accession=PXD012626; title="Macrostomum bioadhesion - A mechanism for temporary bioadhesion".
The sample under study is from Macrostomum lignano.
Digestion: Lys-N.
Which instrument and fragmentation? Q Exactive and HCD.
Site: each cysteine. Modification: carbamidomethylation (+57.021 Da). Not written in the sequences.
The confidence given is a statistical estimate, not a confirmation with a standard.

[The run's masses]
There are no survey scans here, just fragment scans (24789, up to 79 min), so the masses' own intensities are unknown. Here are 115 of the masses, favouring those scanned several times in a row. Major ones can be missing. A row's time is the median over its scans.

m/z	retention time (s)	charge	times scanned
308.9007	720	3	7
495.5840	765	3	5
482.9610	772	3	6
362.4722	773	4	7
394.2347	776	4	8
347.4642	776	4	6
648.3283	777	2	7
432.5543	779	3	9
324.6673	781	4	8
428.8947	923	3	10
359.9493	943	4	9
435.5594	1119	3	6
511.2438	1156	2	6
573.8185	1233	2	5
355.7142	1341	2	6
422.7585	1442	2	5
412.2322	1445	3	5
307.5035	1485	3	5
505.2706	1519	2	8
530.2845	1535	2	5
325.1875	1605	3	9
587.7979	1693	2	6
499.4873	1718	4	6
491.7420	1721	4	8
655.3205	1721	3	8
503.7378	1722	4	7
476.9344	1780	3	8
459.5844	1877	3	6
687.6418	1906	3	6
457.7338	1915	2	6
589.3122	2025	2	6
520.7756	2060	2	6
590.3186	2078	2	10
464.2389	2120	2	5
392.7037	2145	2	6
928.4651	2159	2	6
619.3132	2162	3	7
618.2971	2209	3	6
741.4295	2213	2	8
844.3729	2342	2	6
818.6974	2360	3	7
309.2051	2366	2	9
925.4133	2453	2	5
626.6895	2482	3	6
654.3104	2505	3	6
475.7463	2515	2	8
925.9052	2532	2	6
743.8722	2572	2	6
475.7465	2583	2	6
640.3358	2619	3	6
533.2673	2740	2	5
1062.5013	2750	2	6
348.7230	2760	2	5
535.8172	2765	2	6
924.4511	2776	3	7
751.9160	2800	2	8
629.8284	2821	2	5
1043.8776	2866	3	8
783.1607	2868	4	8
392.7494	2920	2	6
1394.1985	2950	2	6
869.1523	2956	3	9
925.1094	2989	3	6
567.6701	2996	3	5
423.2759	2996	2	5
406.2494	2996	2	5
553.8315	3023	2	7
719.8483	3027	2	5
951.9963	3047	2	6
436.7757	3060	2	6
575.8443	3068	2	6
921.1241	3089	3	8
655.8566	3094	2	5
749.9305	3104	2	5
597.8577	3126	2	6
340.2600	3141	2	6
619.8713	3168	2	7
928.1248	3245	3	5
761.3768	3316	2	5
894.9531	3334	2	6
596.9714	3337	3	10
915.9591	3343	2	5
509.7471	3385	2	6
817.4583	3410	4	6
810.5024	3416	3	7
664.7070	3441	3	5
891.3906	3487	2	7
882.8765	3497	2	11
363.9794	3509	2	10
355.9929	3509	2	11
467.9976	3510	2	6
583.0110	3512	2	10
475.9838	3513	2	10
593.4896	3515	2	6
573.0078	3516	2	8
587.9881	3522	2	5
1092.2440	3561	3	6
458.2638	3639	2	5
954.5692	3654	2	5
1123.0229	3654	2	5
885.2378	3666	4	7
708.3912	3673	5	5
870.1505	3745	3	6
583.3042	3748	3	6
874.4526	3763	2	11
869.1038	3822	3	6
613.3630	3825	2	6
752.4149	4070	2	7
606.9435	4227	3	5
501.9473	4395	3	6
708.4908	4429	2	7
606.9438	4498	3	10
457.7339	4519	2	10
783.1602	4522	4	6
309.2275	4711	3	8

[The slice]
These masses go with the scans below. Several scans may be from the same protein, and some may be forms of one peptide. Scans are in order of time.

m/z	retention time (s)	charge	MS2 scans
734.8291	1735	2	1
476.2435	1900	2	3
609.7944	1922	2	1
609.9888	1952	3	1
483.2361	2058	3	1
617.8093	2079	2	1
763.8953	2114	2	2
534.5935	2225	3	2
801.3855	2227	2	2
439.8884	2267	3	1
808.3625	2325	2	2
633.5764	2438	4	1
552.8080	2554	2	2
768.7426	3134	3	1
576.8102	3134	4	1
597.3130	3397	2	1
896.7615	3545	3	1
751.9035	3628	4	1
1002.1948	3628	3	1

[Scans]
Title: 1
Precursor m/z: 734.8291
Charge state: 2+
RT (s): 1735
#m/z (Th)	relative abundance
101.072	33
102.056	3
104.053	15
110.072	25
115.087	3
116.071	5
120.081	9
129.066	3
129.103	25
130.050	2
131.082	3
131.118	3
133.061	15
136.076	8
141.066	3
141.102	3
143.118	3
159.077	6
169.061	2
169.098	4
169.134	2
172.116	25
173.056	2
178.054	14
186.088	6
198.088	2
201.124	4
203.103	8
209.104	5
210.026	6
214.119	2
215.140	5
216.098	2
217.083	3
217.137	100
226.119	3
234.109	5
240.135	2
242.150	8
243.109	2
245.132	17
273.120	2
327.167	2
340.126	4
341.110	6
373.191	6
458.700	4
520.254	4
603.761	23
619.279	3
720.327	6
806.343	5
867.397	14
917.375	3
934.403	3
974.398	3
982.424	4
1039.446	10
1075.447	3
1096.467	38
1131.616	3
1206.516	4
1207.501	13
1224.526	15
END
Top hit: MIQGGDFTRGDGTGG [confident, 99%]
From: Peptidyl-prolyl cis-trans isomerase (A0A1I8HYP9)
Assignments: imm(Q) 101.072, imm(M) 104.053, imm(F) 120.081, internal GT-CO 131.082, y2 133.061, internal GT-H2O 141.066, internal GT 159.077, internal GD 173.056, internal QG 186.088, y3-H2O 216.098, a2 217.137, y3 234.109, internal IQ 242.150, internal QGG 243.109, b2 245.132, y4-H2O 273.120, b3 373.191, internal DFTR 520.254, y13-H2O^2+ 603.761, y7 619.279, y8 720.327, y9 867.397, y10 982.424, y11 1039.446, y12 1096.467, y13-H2O 1206.516, y13-NH3 1207.501, y13 1224.526

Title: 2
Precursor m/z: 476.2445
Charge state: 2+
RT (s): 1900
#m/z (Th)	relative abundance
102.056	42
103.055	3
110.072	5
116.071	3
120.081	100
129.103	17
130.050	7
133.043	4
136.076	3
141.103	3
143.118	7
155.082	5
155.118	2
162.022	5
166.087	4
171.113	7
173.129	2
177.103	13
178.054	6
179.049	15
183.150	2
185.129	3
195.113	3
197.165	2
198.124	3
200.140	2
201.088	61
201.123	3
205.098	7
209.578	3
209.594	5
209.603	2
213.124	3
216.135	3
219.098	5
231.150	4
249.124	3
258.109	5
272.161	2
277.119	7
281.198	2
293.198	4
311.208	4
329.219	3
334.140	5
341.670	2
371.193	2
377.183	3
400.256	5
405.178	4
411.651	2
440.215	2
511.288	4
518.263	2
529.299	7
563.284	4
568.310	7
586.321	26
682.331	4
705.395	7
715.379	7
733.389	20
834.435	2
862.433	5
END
Top hit: KSLAEGFEA [confident, 99%]
From: Peptidyl-prolyl cis-trans isomerase (A0A1I8HYP9)
Assignments: imm(E) 102.056, imm(F) 120.081, internal SL-CO 173.129, internal GF-CO 177.103, internal LA 185.129, b2-H2O 198.124, y2-H2O 201.088, internal SL 201.123, internal GF 205.098, b2 216.135, y2 219.098, internal FE-CO 249.124, internal AEG 258.109, internal SLA 272.161, internal FE 277.119, b3-H2O 311.208, b3 329.219, internal EGF 334.140, internal LAEG 371.193, b4 400.256, y4-H2O 405.178, b5-H2O 511.288, b5 529.299, b6-H2O 568.310, b6 586.321, a7 705.395, b7-H2O 715.379, b7 733.389, a8 834.435, b8 862.433

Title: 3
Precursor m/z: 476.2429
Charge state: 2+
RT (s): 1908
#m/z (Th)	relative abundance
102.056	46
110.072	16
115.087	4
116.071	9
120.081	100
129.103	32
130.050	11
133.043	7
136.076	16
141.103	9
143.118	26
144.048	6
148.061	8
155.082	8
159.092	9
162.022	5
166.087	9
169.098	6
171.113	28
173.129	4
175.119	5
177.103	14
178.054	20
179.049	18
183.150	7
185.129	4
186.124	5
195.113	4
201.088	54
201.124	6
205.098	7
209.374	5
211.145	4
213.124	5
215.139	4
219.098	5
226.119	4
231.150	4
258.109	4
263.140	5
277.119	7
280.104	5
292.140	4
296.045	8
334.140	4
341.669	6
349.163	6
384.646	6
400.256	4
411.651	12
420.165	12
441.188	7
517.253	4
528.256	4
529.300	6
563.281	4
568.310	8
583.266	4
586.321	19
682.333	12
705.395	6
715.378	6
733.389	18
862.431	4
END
Same precursor as scan 2 and at about the same time. Shared peaks include that scan's b4, b5, b6, b7, b8 and y2.
Top hit: KSLAEGFEA [confident, 99%]
From: Peptidyl-prolyl cis-trans isomerase (A0A1I8HYP9)
Assignments: imm(E) 102.056, imm(F) 120.081, y2-H2O 201.088, y2 219.098, internal AEG 258.109, internal EGF 334.140, b4 400.256, b5 529.300, b6-H2O 568.310, b6 586.321, a7 705.395, b7-H2O 715.378, b7 733.389, b8 862.431

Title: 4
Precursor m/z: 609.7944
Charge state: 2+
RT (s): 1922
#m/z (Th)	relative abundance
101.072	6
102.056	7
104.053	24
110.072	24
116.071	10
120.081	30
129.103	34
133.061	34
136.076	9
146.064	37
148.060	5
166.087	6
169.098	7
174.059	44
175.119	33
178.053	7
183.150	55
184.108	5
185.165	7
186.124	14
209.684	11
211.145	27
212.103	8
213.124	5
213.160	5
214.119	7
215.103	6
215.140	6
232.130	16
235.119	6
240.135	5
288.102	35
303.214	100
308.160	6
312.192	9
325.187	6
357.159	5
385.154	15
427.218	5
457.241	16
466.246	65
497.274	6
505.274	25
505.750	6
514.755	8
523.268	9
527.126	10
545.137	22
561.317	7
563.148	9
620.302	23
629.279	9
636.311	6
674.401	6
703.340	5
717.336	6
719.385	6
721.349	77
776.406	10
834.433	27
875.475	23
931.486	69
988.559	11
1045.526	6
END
Top hit: [Acetyl]-MNPLTDSDKR [confident, 99%]
From: Uncharacterized protein (BOX15_Mlig007013g1, A0A267GFN8)
Assignments: imm(M) 104.053, a1 146.064, b1 174.059, y1 175.119, internal PL-CO 183.150, internal NP-CO 184.108, internal PL 211.145, internal NP 212.103, internal LT 215.140, b2 288.102, y2 303.214, internal PLT 312.192, internal NPL 325.187, a3 357.159, b3 385.154, internal PLTD 427.218, y8-H2O^2+ 457.241, y8^2+ 466.246, y4 505.274, y9-NH3^2+ 514.755, y9^2+ 523.268, y5 620.302, internal PLTDSD 629.279, y6-H2O 703.340, y6 721.349, y7 834.433, y8 931.486, y9 1045.526

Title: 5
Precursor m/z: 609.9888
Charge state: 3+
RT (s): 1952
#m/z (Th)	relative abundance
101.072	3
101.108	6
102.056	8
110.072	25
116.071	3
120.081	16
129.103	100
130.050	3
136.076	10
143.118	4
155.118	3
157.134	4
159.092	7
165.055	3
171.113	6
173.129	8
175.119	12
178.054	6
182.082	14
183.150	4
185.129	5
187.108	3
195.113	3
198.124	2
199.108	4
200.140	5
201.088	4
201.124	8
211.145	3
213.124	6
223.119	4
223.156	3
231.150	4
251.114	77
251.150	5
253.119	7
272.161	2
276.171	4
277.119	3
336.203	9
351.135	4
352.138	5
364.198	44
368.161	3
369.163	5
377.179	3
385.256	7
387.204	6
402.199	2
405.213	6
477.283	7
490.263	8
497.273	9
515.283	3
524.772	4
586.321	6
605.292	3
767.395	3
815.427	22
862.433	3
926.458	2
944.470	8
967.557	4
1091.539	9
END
Top hit: KSLAEGFEAKSGEKLAY [fairly confident, 90%]
From: Peptidyl-prolyl cis-trans isomerase (A0A1I8HYP9)
Assignments: a1 101.108, imm(E) 102.056, imm(F) 120.081, imm(Y) 136.076, y1 182.082, b2-H2O 198.124, b2-NH3 199.108, y2 253.119, b6 586.321, y7 767.395, b16-NH3^2+ 815.427, b8 862.433
Further peaks fit a co-eluting peptide: KFEPIDISDR, 2+, precursor 610.32. Ions: y1 175.119, b2 276.171, y3 377.179, b3 405.213, y4 490.263, y5 605.292, y8 944.470, y9 1091.539

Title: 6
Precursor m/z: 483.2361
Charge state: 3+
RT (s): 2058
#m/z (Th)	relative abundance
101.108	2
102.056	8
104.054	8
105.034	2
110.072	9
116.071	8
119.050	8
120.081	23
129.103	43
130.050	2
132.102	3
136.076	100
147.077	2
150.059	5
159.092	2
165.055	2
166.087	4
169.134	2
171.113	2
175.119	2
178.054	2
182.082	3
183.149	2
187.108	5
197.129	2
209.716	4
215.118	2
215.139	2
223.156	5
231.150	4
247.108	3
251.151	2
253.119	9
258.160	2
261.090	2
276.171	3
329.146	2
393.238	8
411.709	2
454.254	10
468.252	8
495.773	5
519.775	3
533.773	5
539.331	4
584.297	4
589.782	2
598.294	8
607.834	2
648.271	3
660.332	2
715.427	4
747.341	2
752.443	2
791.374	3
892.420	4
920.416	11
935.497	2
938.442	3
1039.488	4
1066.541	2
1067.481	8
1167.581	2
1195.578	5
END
Top hit: KFSSDRTIMEYA [fairly confident, 90%]
From: Uncharacterized protein (BOX15_Mlig007013g1, A0A267GFN8)
Assignments: a1 101.108, imm(E) 102.056, imm(M) 104.054, imm(F) 120.081, imm(Y) 136.076, internal TI-H2O 197.129, internal TI 215.139, y2 253.119, b2-H2O 258.160, internal ME 261.090, b2 276.171, b7^2+ 411.709, b8^2+ 468.252, b9^2+ 533.773, b10-NH3^2+ 589.782, b10^2+ 598.294, b8 935.497, b9 1066.541, y9-H2O 1067.481, a10 1167.581, b10 1195.578

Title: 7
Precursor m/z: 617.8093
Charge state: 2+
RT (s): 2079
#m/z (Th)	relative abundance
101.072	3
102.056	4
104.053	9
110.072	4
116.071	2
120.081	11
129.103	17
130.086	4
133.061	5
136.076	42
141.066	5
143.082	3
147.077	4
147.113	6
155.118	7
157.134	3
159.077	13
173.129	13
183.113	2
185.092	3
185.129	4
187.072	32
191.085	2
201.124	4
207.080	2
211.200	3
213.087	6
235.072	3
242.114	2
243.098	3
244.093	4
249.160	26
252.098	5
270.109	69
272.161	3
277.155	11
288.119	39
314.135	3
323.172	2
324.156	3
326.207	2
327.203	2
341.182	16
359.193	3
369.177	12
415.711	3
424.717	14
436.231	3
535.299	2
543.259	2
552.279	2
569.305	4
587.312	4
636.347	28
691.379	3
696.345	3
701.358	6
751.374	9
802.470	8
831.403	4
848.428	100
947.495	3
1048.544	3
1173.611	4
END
Top hit: GETVPDTVRNF [confident, 99%]
From: Peptidyl-prolyl cis-trans isomerase (A0A1I8HYP9)
Assignments: imm(E) 102.056, imm(F) 120.081, a2 159.077, internal TV-CO 173.129, internal TV-H2O 183.113, internal PD-CO 185.092, b2 187.072, internal TV 201.124, internal PD 213.087, b3-H2O 270.109, b3 288.119, internal PDT 314.135, b4-H2O 369.177, y7-H2O^2+ 415.711, y7^2+ 424.717, y3 436.231, y4 535.299, internal PDTVR 569.305, y5 636.347, y6 751.374, y7-NH3 831.403, y7 848.428, y8 947.495, y9 1048.544

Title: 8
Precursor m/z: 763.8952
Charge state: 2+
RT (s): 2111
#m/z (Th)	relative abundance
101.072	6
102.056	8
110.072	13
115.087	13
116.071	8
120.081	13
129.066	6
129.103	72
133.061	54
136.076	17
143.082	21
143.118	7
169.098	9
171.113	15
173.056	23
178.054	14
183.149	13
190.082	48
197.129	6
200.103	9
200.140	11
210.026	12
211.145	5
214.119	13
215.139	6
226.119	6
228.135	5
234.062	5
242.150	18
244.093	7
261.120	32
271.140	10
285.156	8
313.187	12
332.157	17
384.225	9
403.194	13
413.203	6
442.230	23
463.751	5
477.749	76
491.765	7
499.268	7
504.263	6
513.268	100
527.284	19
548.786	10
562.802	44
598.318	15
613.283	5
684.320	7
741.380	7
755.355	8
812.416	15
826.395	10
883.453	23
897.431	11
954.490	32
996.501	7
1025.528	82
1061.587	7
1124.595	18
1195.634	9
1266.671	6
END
Top hit: KPLSDEAAAAAVAAAGN [confident, 99%]
From: Uncharacterized protein (BOX15_Mlig007013g1, A0A267GFN8)
Assignments: internal AG-CO 101.072, imm(E) 102.056, internal AA-CO 115.087, internal AG 129.066, y1 133.061, internal AA 143.082, internal AV-CO 143.118, internal AV 171.113, y2-NH3 173.056, internal PL-CO 183.149, y2 190.082, internal AAG 200.103, internal PL 211.145, internal AAA 214.119, internal AAV 242.150, y3-NH3 244.093, y3 261.120, internal AAAG 271.140, internal AAAA 285.156, internal AAAV 313.187, y4 332.157, y5 403.194, internal PLSD 413.203, b9^2+ 442.230, b10^2+ 477.749, b11-H2O^2+ 504.263, b11^2+ 513.268, b12^2+ 562.802, b13^2+ 598.318, internal PLSDEA 613.283, b7 741.380, b8 812.416, b9 883.453, b10 954.490, b11 1025.528, b12 1124.595, b13 1195.634, b14 1266.671

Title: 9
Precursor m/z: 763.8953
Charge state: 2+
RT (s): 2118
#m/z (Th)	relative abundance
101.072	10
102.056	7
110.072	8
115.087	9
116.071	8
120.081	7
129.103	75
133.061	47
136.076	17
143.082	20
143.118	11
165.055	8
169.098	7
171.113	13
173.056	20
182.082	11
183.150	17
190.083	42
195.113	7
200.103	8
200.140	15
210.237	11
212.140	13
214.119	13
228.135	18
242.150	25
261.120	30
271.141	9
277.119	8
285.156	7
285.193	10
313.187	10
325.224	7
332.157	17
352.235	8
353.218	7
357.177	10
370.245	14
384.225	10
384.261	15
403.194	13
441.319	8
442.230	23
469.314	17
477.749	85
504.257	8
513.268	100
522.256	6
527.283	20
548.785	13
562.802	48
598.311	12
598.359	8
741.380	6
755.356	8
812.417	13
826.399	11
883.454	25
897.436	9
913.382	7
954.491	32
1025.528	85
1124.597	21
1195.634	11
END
The same precursor as scan 8 and at about the same time. Recurring here: that scan's b12, b12^2+, b13, y1, y2, y3, y4 and y5.
Top hit: KPLSDEAAAAAVAAAGN [confident, 99%]
From: Uncharacterized protein (BOX15_Mlig007013g1, A0A267GFN8)
Assignments: imm(E) 102.056, internal AA-CO 115.087, y1 133.061, internal AA 143.082, internal AV-CO 143.118, internal AV 171.113, y2-NH3 173.056, y2 190.083, internal AAG 200.103, internal AAA 214.119, internal AAV 242.150, y3 261.120, internal AAAG 271.141, internal AAAA 285.156, internal AAAV 313.187, y4 332.157, y5 403.194, b9^2+ 442.230, b10^2+ 477.749, b11-H2O^2+ 504.257, b11^2+ 513.268, b12^2+ 562.802, b7 741.380, b8 812.417, b9 883.454, b10 954.491, b11 1025.528, b12 1124.597, b13 1195.634

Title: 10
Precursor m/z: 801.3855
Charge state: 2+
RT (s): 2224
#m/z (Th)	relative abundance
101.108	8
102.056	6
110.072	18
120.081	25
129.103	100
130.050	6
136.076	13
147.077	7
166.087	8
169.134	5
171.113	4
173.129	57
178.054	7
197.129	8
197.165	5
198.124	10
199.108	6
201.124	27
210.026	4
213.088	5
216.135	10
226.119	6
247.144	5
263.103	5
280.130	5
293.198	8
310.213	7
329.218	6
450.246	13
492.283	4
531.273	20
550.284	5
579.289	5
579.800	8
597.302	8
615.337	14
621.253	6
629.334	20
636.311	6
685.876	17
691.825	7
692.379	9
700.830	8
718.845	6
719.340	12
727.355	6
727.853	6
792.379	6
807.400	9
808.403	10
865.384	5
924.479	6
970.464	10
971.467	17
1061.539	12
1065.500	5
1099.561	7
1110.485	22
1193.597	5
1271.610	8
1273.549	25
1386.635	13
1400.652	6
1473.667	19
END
Top hit: KSIYGERFPDENF [confident, 99%]
From: Peptidyl-prolyl cis-trans isomerase (A0A1I8HYP9)
Assignments: a1 101.108, imm(E) 102.056, imm(F) 120.081, imm(Y) 136.076, y1 166.087, b2-H2O 198.124, b2-NH3 199.108, b2 216.135, y2-NH3 263.103, y2 280.130, b3 329.218, b4 492.283, b9-NH3^2+ 531.273, b10^2+ 597.302, y5 621.253, b12^2+ 718.845, parent-H2O^2+ 792.379, b9-NH3 1061.539, y9 1110.485, b10 1193.597, y10 1273.549, y11 1386.635, y12 1473.667

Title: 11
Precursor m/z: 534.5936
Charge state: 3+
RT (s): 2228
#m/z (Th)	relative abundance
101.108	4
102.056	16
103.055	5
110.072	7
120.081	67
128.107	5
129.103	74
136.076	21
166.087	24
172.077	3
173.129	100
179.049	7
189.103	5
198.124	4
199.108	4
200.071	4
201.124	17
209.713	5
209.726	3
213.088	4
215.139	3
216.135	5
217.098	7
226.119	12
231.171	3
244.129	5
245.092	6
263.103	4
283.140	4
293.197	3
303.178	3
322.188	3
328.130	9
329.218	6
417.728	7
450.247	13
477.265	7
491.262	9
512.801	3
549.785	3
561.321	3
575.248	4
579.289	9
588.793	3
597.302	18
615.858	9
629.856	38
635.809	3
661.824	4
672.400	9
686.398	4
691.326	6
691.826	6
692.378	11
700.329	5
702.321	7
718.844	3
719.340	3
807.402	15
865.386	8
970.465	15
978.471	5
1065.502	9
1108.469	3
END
Same neutral mass as scan 10, in a different charge state and at about the same time. Shared peaks include that scan's b2, b3, b10^2+, b12^2+ and y1.
Top hit: KSIYGERFPDENF [confident, 99%]
From: Peptidyl-prolyl cis-trans isomerase (A0A1I8HYP9)
Assignments: a1 101.108, imm(E) 102.056, imm(F) 120.081, imm(Y) 136.076, y1 166.087, b2-H2O 198.124, b2-NH3 199.108, b2 216.135, y2-NH3 263.103, b3 329.218, b7^2+ 417.728, b8^2+ 491.262, b10-NH3^2+ 588.793, b10^2+ 597.302, b11^2+ 661.824, b12^2+ 718.844, b12^2+ M+1 719.340

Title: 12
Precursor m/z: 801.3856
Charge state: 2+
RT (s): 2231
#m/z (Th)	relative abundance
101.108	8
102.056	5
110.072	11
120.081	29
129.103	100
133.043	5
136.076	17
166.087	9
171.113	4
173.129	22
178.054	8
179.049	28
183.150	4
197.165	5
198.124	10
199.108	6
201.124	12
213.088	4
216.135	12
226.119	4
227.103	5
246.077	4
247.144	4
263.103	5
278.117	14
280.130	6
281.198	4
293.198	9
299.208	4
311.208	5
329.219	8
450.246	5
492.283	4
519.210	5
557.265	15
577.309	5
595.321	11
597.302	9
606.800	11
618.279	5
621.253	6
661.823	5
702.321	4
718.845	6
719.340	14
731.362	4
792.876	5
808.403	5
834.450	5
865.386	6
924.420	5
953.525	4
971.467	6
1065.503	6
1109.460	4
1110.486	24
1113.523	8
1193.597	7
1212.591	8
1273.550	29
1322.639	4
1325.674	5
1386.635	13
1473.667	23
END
The same precursor as scan 10 and at about the same time. Recurring here: that scan's b12^2+, y1, y2, y5, y9, y10, y11 and y12.
Top hit: KSIYGERFPDENF [confident, 99%]
From: Peptidyl-prolyl cis-trans isomerase (A0A1I8HYP9)
Assignments: a1 101.108, imm(E) 102.056, imm(F) 120.081, imm(Y) 136.076, y1 166.087, internal SI-CO 173.129, b2-H2O 198.124, b2-NH3 199.108, internal SI 201.124, internal PD 213.088, b2 216.135, y2-NH3 263.103, y2 280.130, b3-H2O 311.208, b3 329.219, b4 492.283, b10^2+ 597.302, y5 621.253, b11^2+ 661.823, b12^2+ 718.845, parent-NH3^2+ 792.876, b7 834.450, y7 924.420, y9 1110.486, b10 1193.597, y10 1273.550, b11 1322.639, y11 1386.635, y12 1473.667

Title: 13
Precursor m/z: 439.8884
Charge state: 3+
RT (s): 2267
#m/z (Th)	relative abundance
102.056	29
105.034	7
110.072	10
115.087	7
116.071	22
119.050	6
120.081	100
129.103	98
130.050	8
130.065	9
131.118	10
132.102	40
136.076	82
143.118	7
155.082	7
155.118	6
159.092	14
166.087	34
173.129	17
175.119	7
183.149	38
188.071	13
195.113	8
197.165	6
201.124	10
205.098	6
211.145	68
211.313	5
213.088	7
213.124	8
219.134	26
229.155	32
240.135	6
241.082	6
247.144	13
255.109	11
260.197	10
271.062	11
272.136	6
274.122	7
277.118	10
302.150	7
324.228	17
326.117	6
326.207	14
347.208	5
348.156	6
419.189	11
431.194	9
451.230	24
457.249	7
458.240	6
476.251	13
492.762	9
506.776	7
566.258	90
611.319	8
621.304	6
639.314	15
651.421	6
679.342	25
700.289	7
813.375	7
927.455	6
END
Top hit: KFAEYIDREF [confident, 99%]
From: Uncharacterized protein (BOX15_Mlig007013g1, A0A267GFN8)
Assignments: imm(E) 102.056, imm(F) 120.081, imm(Y) 136.076, y1 166.087, y2-H2O 277.118, b3 347.208, internal FAE 348.156, y3 451.230, b4-H2O 458.240, b4 476.251, y4 566.258, a5 611.319, b5-H2O 621.304, b5 639.314, y5 679.342

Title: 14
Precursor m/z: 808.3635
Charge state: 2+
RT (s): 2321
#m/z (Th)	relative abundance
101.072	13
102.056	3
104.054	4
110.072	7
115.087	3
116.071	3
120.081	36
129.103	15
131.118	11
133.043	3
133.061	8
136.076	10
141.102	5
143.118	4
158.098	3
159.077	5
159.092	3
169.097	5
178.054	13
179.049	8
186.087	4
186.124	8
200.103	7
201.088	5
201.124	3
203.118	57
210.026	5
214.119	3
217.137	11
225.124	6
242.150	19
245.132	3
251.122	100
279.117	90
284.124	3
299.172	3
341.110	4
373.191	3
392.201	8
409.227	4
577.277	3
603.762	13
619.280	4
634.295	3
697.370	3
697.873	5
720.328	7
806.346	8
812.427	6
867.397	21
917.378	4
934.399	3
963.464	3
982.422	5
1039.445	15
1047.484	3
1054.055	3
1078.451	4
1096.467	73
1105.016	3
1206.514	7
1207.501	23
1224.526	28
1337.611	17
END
Relative to scan 1, this peptide measures about 147.07 Da heavier. Recurring here: scan 1's y2, y7, y8, y9, y10, y11, y12 and y13. Moved by the same mass: scan 1's b2 to 392.201 (b3 here).
Top hit: FMIQGGDFTRGDGTGG [confident, 99%]
From: Peptidyl-prolyl cis-trans isomerase (A0A1I8HYP9)
Assignments: imm(Q) 101.072, imm(M) 104.054, imm(F) 120.081, y2 133.061, internal GT 159.077, internal QG 186.087, internal MI-CO 217.137, internal IQ 242.150, internal MI 245.132, a2 251.122, b2 279.117, internal IQG 299.172, internal MIQ 373.191, b3 392.201, b5 577.277, y13-H2O^2+ 603.762, y7 619.280, y8 720.328, y9 867.397, y10 982.422, y11 1039.445, y12-H2O 1078.451, y12 1096.467, y13-H2O 1206.514, y13-NH3 1207.501, y13 1224.526, y14 1337.611

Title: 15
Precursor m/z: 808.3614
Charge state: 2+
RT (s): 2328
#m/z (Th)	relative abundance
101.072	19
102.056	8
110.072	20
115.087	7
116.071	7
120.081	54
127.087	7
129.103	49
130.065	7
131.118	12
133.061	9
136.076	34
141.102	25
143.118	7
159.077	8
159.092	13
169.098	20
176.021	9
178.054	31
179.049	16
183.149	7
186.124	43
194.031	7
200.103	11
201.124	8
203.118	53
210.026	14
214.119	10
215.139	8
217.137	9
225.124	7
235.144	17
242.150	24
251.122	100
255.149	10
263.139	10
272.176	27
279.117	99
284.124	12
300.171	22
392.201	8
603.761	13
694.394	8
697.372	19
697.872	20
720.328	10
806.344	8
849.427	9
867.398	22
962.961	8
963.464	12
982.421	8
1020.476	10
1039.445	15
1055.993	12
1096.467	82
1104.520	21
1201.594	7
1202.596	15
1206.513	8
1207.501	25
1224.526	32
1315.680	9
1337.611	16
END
Same precursor as scan 14 and at about the same time. The peaks in common include scan 14's y2, y8, y9, y10, y11, y12, y13 and y14.
Top hit: FMIQGGDFTRGDGTGG [confident, 99%]
From: Peptidyl-prolyl cis-trans isomerase (A0A1I8HYP9)
Assignments: imm(Q) 101.072, imm(F) 120.081, y2 133.061, a2 251.122, b2 279.117, b3 392.201, y13-H2O^2+ 603.761, y8 720.328, y9 867.398, y10 982.421, y11 1039.445, y12 1096.467, y13-H2O 1206.513, y13-NH3 1207.501, y13 1224.526, y14 1337.611

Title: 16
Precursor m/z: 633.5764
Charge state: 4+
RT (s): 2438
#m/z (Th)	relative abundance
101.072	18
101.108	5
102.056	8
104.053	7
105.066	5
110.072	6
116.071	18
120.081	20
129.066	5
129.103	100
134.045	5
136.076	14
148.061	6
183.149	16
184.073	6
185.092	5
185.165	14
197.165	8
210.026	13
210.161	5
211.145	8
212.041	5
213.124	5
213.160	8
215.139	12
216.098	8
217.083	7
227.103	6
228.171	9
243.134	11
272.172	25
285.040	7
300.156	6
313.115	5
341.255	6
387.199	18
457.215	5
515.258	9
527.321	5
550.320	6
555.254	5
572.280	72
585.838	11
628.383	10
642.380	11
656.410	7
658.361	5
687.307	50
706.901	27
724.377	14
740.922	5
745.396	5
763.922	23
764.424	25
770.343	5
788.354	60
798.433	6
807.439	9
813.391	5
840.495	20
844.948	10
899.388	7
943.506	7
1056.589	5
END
Top hit: KVLEGMSVVRAIENSQTDGQDRP as its M+2 isotope [confident, 99%]
From: Peptidyl-prolyl cis-trans isomerase (A0A1I8HYP9)
Assignments: imm(Q) 101.072, a1 101.108, imm(E) 102.056, imm(M) 104.053, y1 116.071, internal VL-CO 185.165, b2-H2O 210.161, b2-NH3 211.145, internal VL 213.160, internal LE-CO 215.139, internal SQ 216.098, internal TD 217.083, b2 228.171, internal LE 243.134, y2 272.172, internal LEG 300.156, b3 341.255, y3 387.199, internal GQDR 457.215, y4 515.258, b5 527.321, b10^2+ 550.320, y5-NH3 555.254, y5 572.280, b11^2+ 585.838, b12^2+ 642.380, b6 658.361, y6 687.307, b13^2+ 706.901, b7 745.396, b14^2+ 763.922, b14^2+ M+1 764.424, y7-H2O 770.343, y7 788.354, b15-H2O^2+ 798.433, b15^2+ 807.439, y8-NH3 899.388

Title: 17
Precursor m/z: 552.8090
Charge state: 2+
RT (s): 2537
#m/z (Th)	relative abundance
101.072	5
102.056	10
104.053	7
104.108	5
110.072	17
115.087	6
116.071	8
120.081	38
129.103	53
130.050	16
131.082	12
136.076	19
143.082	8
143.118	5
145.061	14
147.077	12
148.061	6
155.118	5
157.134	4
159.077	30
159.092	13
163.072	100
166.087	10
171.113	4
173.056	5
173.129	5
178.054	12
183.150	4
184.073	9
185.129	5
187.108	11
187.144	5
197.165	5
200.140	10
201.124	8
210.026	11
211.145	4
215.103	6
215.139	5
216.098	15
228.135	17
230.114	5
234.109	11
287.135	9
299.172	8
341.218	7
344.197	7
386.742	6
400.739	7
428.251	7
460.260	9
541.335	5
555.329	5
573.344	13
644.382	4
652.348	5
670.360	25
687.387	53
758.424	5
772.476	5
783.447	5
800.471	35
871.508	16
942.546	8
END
Top hit: KMSLLNIAASG [confident, 99%]
From: Uncharacterized protein (BOX15_Mlig007013g1, A0A267GFN8)
Assignments: imm(M) 104.053, internal AA-CO 115.087, internal AS-CO 131.082, internal AA 143.082, y2-H2O 145.061, internal IA-CO 157.134, internal AS 159.077, y2 163.072, internal SL-CO 173.129, internal IA 185.129, internal LN-CO 200.140, internal SL 201.124, y3-H2O 216.098, internal LN 228.135, internal AAS 230.114, y3 234.109, y4-H2O 287.135, internal NIA 299.172, internal LLN 341.218, b6^2+ 344.197, b7^2+ 400.739, internal SLLN 428.251, b4 460.260, b5-H2O 555.329, b5 573.344, b6-NH3 670.360, b6 687.387, a7 772.476, b7-NH3 783.447, b7 800.471, b8 871.508, b9 942.546

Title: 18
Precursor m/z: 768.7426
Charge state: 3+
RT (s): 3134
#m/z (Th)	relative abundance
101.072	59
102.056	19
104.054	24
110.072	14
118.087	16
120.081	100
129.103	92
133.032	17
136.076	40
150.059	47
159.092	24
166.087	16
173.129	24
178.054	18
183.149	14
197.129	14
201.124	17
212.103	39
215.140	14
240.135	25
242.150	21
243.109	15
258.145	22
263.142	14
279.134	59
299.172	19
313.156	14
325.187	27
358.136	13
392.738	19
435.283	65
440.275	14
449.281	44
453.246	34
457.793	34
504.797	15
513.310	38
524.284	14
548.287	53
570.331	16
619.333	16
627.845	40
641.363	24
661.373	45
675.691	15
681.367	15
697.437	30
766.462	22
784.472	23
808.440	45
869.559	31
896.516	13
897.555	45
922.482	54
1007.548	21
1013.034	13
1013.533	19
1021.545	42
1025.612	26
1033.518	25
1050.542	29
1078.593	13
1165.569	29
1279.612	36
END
Top hit: KLRGLESLQNDQNFLRELM [confident, 99%]
From: Uncharacterized protein (BOX15_Mlig007013g1, A0A267GFN8)
Assignments: imm(Q) 101.072, imm(E) 102.056, imm(M) 104.054, imm(F) 120.081, y1 150.059, internal SL-CO 173.129, internal SL 201.124, internal LQ 242.150, internal QN 243.109, y2 263.142, internal QND 358.136, b7^2+ 392.738, b8-H2O^2+ 440.275, b8^2+ 449.281, b9-NH3^2+ 504.797, b9^2+ 513.310, y4 548.287, b10^2+ 570.331, b11-NH3^2+ 619.333, b11^2+ 627.845, y5 661.373, b6 697.437, b7-H2O 766.462, b7 784.472, y6 808.440, a8 869.559, b8 897.555, y7 922.482, b17-NH3^2+ 1013.034, b17-NH3^2+ M+1 1013.533, b17^2+ 1021.545, b9 1025.612, y8-NH3 1033.518, y8 1050.542, y9 1165.569, y10 1279.612

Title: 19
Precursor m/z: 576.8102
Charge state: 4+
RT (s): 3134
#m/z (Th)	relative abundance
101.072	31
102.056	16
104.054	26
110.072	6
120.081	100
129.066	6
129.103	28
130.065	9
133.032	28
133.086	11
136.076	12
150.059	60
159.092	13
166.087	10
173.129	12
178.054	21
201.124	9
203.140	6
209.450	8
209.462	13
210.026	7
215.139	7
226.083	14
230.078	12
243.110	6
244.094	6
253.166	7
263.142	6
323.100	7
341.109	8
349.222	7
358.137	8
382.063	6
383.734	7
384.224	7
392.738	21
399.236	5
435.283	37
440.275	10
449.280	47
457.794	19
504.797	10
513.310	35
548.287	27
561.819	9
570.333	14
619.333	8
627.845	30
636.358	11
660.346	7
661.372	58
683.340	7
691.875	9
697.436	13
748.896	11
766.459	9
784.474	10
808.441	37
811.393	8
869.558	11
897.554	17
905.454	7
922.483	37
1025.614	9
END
The same neutral mass as scan 18, at another charge and at about the same time. The peaks in common include scan 18's b10^2+, b11^2+, y1, y2, y4, y5, y6 and y7.
Top hit: KLRGLESLQNDQNFLRELM [confident, 99%]
From: Uncharacterized protein (BOX15_Mlig007013g1, A0A267GFN8)
Assignments: imm(Q) 101.072, imm(E) 102.056, imm(M) 104.054, imm(F) 120.081, y1 150.059, internal SL-CO 173.129, internal SL 201.124, internal ND 230.078, internal QN 243.110, internal DQ 244.094, y2 263.142, b6^2+ 349.222, internal QND 358.137, b7-H2O^2+ 383.734, b7-NH3^2+ 384.224, b7^2+ 392.738, internal LRE 399.236, b8-H2O^2+ 440.275, b8^2+ 449.280, b9-NH3^2+ 504.797, b9^2+ 513.310, y4 548.287, b10-NH3^2+ 561.819, b10^2+ 570.333, b11-NH3^2+ 619.333, b11^2+ 627.845, y5 661.372, b12^2+ 691.875, b6 697.436, b13^2+ 748.896, b7-H2O 766.459, b7 784.474, y6 808.441, a8 869.558, b8 897.554, y7-NH3 905.454, y7 922.483, b9 1025.614

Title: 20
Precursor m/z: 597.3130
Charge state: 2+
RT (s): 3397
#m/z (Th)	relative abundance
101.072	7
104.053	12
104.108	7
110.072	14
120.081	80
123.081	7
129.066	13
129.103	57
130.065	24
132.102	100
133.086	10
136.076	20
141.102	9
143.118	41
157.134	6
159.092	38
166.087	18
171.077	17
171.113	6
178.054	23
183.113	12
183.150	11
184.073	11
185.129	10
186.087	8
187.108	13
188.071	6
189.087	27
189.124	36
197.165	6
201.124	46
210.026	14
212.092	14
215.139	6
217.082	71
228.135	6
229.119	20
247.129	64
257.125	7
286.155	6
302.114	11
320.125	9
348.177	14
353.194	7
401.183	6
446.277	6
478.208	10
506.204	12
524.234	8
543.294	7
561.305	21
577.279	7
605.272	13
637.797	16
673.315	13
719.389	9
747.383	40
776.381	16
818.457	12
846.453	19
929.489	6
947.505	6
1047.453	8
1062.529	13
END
Top hit: KIGFDWVTDL [confident, 99%]
From: Uncharacterized protein (BOX15_Mlig007013g1, A0A267GFN8)
Assignments: imm(F) 120.081, y1 132.102, imm(W) 159.092, y2-H2O 229.119, y2 247.129, internal GFD 320.125, y3 348.177, internal DWV 401.183, b4 446.277, internal GFDW 506.204, b5-H2O 543.294, b5 561.305, a6 719.389, b6 747.383, a7 818.457, b7 846.453, b8-H2O 929.489, b8 947.505, b9 1062.529

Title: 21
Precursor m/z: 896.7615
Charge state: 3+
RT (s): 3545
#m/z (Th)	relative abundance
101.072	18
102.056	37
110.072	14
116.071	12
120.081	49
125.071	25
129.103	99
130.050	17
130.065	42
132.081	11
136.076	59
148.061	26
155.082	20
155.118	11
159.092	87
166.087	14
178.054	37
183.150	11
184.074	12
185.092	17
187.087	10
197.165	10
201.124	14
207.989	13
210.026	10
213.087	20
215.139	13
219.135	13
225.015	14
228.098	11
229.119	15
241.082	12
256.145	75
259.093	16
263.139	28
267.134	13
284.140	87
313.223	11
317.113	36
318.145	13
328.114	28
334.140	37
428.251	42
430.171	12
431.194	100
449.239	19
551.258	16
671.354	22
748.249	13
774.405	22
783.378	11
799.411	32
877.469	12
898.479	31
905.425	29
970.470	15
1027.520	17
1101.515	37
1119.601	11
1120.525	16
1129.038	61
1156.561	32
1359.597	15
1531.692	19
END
Top hit: KIADGWQVEEPDDWLRFGNPWE as its M+1 isotope [confident, 99%]
From: Uncharacterized protein (BOX15_Mlig007013g1, A0A267GFN8)
Assignments: imm(Q) 101.072, imm(E) 102.056, imm(F) 120.081, y1-H2O 130.050, y1 148.061, imm(W) 159.092, b3 313.223, internal PDD 328.114, y2 334.140, b4 428.251, internal ADGW 430.171, y3 431.194, b6 671.354, internal PDDWLR 783.378, b7 799.411, b8 898.479, y7 905.425, b9 1027.520, b19-NH3^2+ 1120.525, b19^2+ 1129.038, b10 1156.561, y12 1531.692

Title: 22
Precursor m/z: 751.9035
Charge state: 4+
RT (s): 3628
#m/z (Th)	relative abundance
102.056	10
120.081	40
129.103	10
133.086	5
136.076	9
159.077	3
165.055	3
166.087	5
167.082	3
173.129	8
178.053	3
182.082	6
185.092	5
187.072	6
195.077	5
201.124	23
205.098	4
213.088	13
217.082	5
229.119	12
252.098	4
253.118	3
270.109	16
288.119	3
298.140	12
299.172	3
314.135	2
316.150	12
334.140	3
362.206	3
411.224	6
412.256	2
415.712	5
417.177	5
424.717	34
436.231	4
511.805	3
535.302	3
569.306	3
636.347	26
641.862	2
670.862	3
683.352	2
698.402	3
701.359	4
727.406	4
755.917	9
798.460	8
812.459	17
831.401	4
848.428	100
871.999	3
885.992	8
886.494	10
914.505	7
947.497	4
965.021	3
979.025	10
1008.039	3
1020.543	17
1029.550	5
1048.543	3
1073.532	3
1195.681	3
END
Against scan 7, this peptide measures about 1769.98 Da heavier. Recurring here: that scan's y3, y4, y5, y7, y7^2+, y8 and y9.
Top hit: DISIGDKDAGRIVIGLFGETVPDTVRNF [confident, 99%]
From: Peptidyl-prolyl cis-trans isomerase (A0A1I8HYP9)
Assignments: imm(E) 102.056, imm(F) 120.081, internal DA-CO 159.077, y1 166.087, internal PD-CO 185.092, internal DA 187.072, a2 201.124, internal FG 205.098, internal PD 213.088, internal DT 217.082, b2 229.119, internal GET-H2O 270.109, internal GET 288.119, b3-H2O 298.140, internal PDT 314.135, b3 316.150, internal FGE 334.140, b4-H2O 411.224, y7-H2O^2+ 415.712, y7^2+ 424.717, y3 436.231, y4 535.302, internal PDTVR 569.306, y5 636.347, b13^2+ 670.862, internal PDTVRN 683.352, b14^2+ 727.406, b15^2+ 755.917, b16^2+ 812.459, y7-NH3 831.401, y7 848.428, b17^2+ 885.992, b17^2+ M+1 886.494, b18^2+ 914.505, y8 947.497, b19^2+ 979.025, b20-H2O^2+ 1020.543, b20^2+ 1029.550, y9 1048.543

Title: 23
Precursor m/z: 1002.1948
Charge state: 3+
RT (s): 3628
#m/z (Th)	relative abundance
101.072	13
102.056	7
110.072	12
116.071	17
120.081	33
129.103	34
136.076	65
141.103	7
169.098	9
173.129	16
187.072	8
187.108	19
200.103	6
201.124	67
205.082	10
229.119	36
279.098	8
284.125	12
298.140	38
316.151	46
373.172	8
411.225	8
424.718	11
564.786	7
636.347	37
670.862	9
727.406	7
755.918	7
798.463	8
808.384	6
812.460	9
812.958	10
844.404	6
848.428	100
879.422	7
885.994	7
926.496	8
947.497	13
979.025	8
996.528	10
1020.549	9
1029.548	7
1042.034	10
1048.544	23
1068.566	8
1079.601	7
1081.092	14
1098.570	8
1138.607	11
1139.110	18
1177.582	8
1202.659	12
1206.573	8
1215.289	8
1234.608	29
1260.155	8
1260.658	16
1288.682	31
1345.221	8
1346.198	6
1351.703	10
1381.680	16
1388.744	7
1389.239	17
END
Same neutral mass as scan 22, in a different charge state and at about the same time. Recurring here: that scan's b17^2+, b19^2+, b20^2+, y5, y7, y7^2+, y8 and y9.
Top hit: DISIGDKDAGRIVIGLFGETVPDTVRNF [confident, 99%]
From: Peptidyl-prolyl cis-trans isomerase (A0A1I8HYP9)
Assignments: imm(E) 102.056, imm(F) 120.081, internal DA 187.072, a2 201.124, b2 229.119, b3-H2O 298.140, b3 316.151, internal SIGD 373.172, b4-H2O 411.225, y7^2+ 424.718, b11^2+ 564.786, y5 636.347, b13^2+ 670.862, b14^2+ 727.406, b15^2+ 755.918, b16^2+ 812.460, b16^2+ M+1 812.958, b8 844.404, y7 848.428, b17^2+ 885.994, y8 947.497, b19^2+ 979.025, parent-NH3^3+ 996.528, b20-H2O^2+ 1020.549, b20^2+ 1029.548, y9 1048.544, y20^2+ 1081.092, y21^2+ 1138.607, y21^2+ M+1 1139.110, y10 1177.582, y22^2+ 1202.659, y11 1234.608, y24^2+ 1288.682, y25^2+ 1345.221, y12 1381.680, y26^2+ 1388.744, y26^2+ M+1 1389.239

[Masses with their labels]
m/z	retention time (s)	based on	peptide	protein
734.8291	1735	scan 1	MIQGGDFTRGDGTGG	Peptidyl-prolyl cis-trans isomerase (A0A1I8HYP9)
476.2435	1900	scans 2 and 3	KSLAEGFEA	Peptidyl-prolyl cis-trans isomerase (A0A1I8HYP9)
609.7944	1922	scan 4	[Acetyl]-MNPLTDSDKR	Uncharacterized protein (A0A267GFN8)
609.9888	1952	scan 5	KSLAEGFEAKSGEKLAY	Peptidyl-prolyl cis-trans isomerase (A0A1I8HYP9)
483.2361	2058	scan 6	KFSSDRTIMEYA	Uncharacterized protein (A0A267GFN8)
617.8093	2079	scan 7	GETVPDTVRNF	Peptidyl-prolyl cis-trans isomerase (A0A1I8HYP9)
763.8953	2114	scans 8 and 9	KPLSDEAAAAAVAAAGN	Uncharacterized protein (A0A267GFN8)
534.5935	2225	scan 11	KSIYGERFPDENF	Peptidyl-prolyl cis-trans isomerase (A0A1I8HYP9)
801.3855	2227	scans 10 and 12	KSIYGERFPDENF	Peptidyl-prolyl cis-trans isomerase (A0A1I8HYP9)
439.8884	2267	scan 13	KFAEYIDREF	Uncharacterized protein (A0A267GFN8)
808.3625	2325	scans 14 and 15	FMIQGGDFTRGDGTGG	Peptidyl-prolyl cis-trans isomerase (A0A1I8HYP9)
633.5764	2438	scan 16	KVLEGMSVVRAIENSQTDGQDRP as its M+2 isotope	Peptidyl-prolyl cis-trans isomerase (A0A1I8HYP9)
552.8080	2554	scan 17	KMSLLNIAASG	Uncharacterized protein (A0A267GFN8)
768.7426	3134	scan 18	KLRGLESLQNDQNFLRELM	Uncharacterized protein (A0A267GFN8)
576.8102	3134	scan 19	KLRGLESLQNDQNFLRELM	Uncharacterized protein (A0A267GFN8)
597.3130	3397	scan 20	KIGFDWVTDL	Uncharacterized protein (A0A267GFN8)
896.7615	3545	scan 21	KIADGWQVEEPDDWLRFGNPWE as its M+1 isotope	Uncharacterized protein (A0A267GFN8)
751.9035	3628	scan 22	DISIGDKDAGRIVIGLFGETVPDTVRNF	Peptidyl-prolyl cis-trans isomerase (A0A1I8HYP9)
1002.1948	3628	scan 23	DISIGDKDAGRIVIGLFGETVPDTVRNF	Peptidyl-prolyl cis-trans isomerase (A0A1I8HYP9)

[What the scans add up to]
- Scans 1, 2, 3, 5, 7, 10, 11, 12, 14, 15, 16, 22 and 23: 8 peptides of Peptidyl-prolyl cis-trans isomerase (A0A1I8HYP9). These scans cover residues 30-74, 86-114 and 157-179 of its 205 residues.
- Scans 4, 6, 8, 9, 13, 17, 18, 19, 20 and 21: 8 peptides of Uncharacterized protein (BOX15_Mlig007013g1, A0A267GFN8). These scans cover residues 1-10, 170-191, 508-517, 519-537, 546-555, 801-823 and 842-858 of its 863 residues.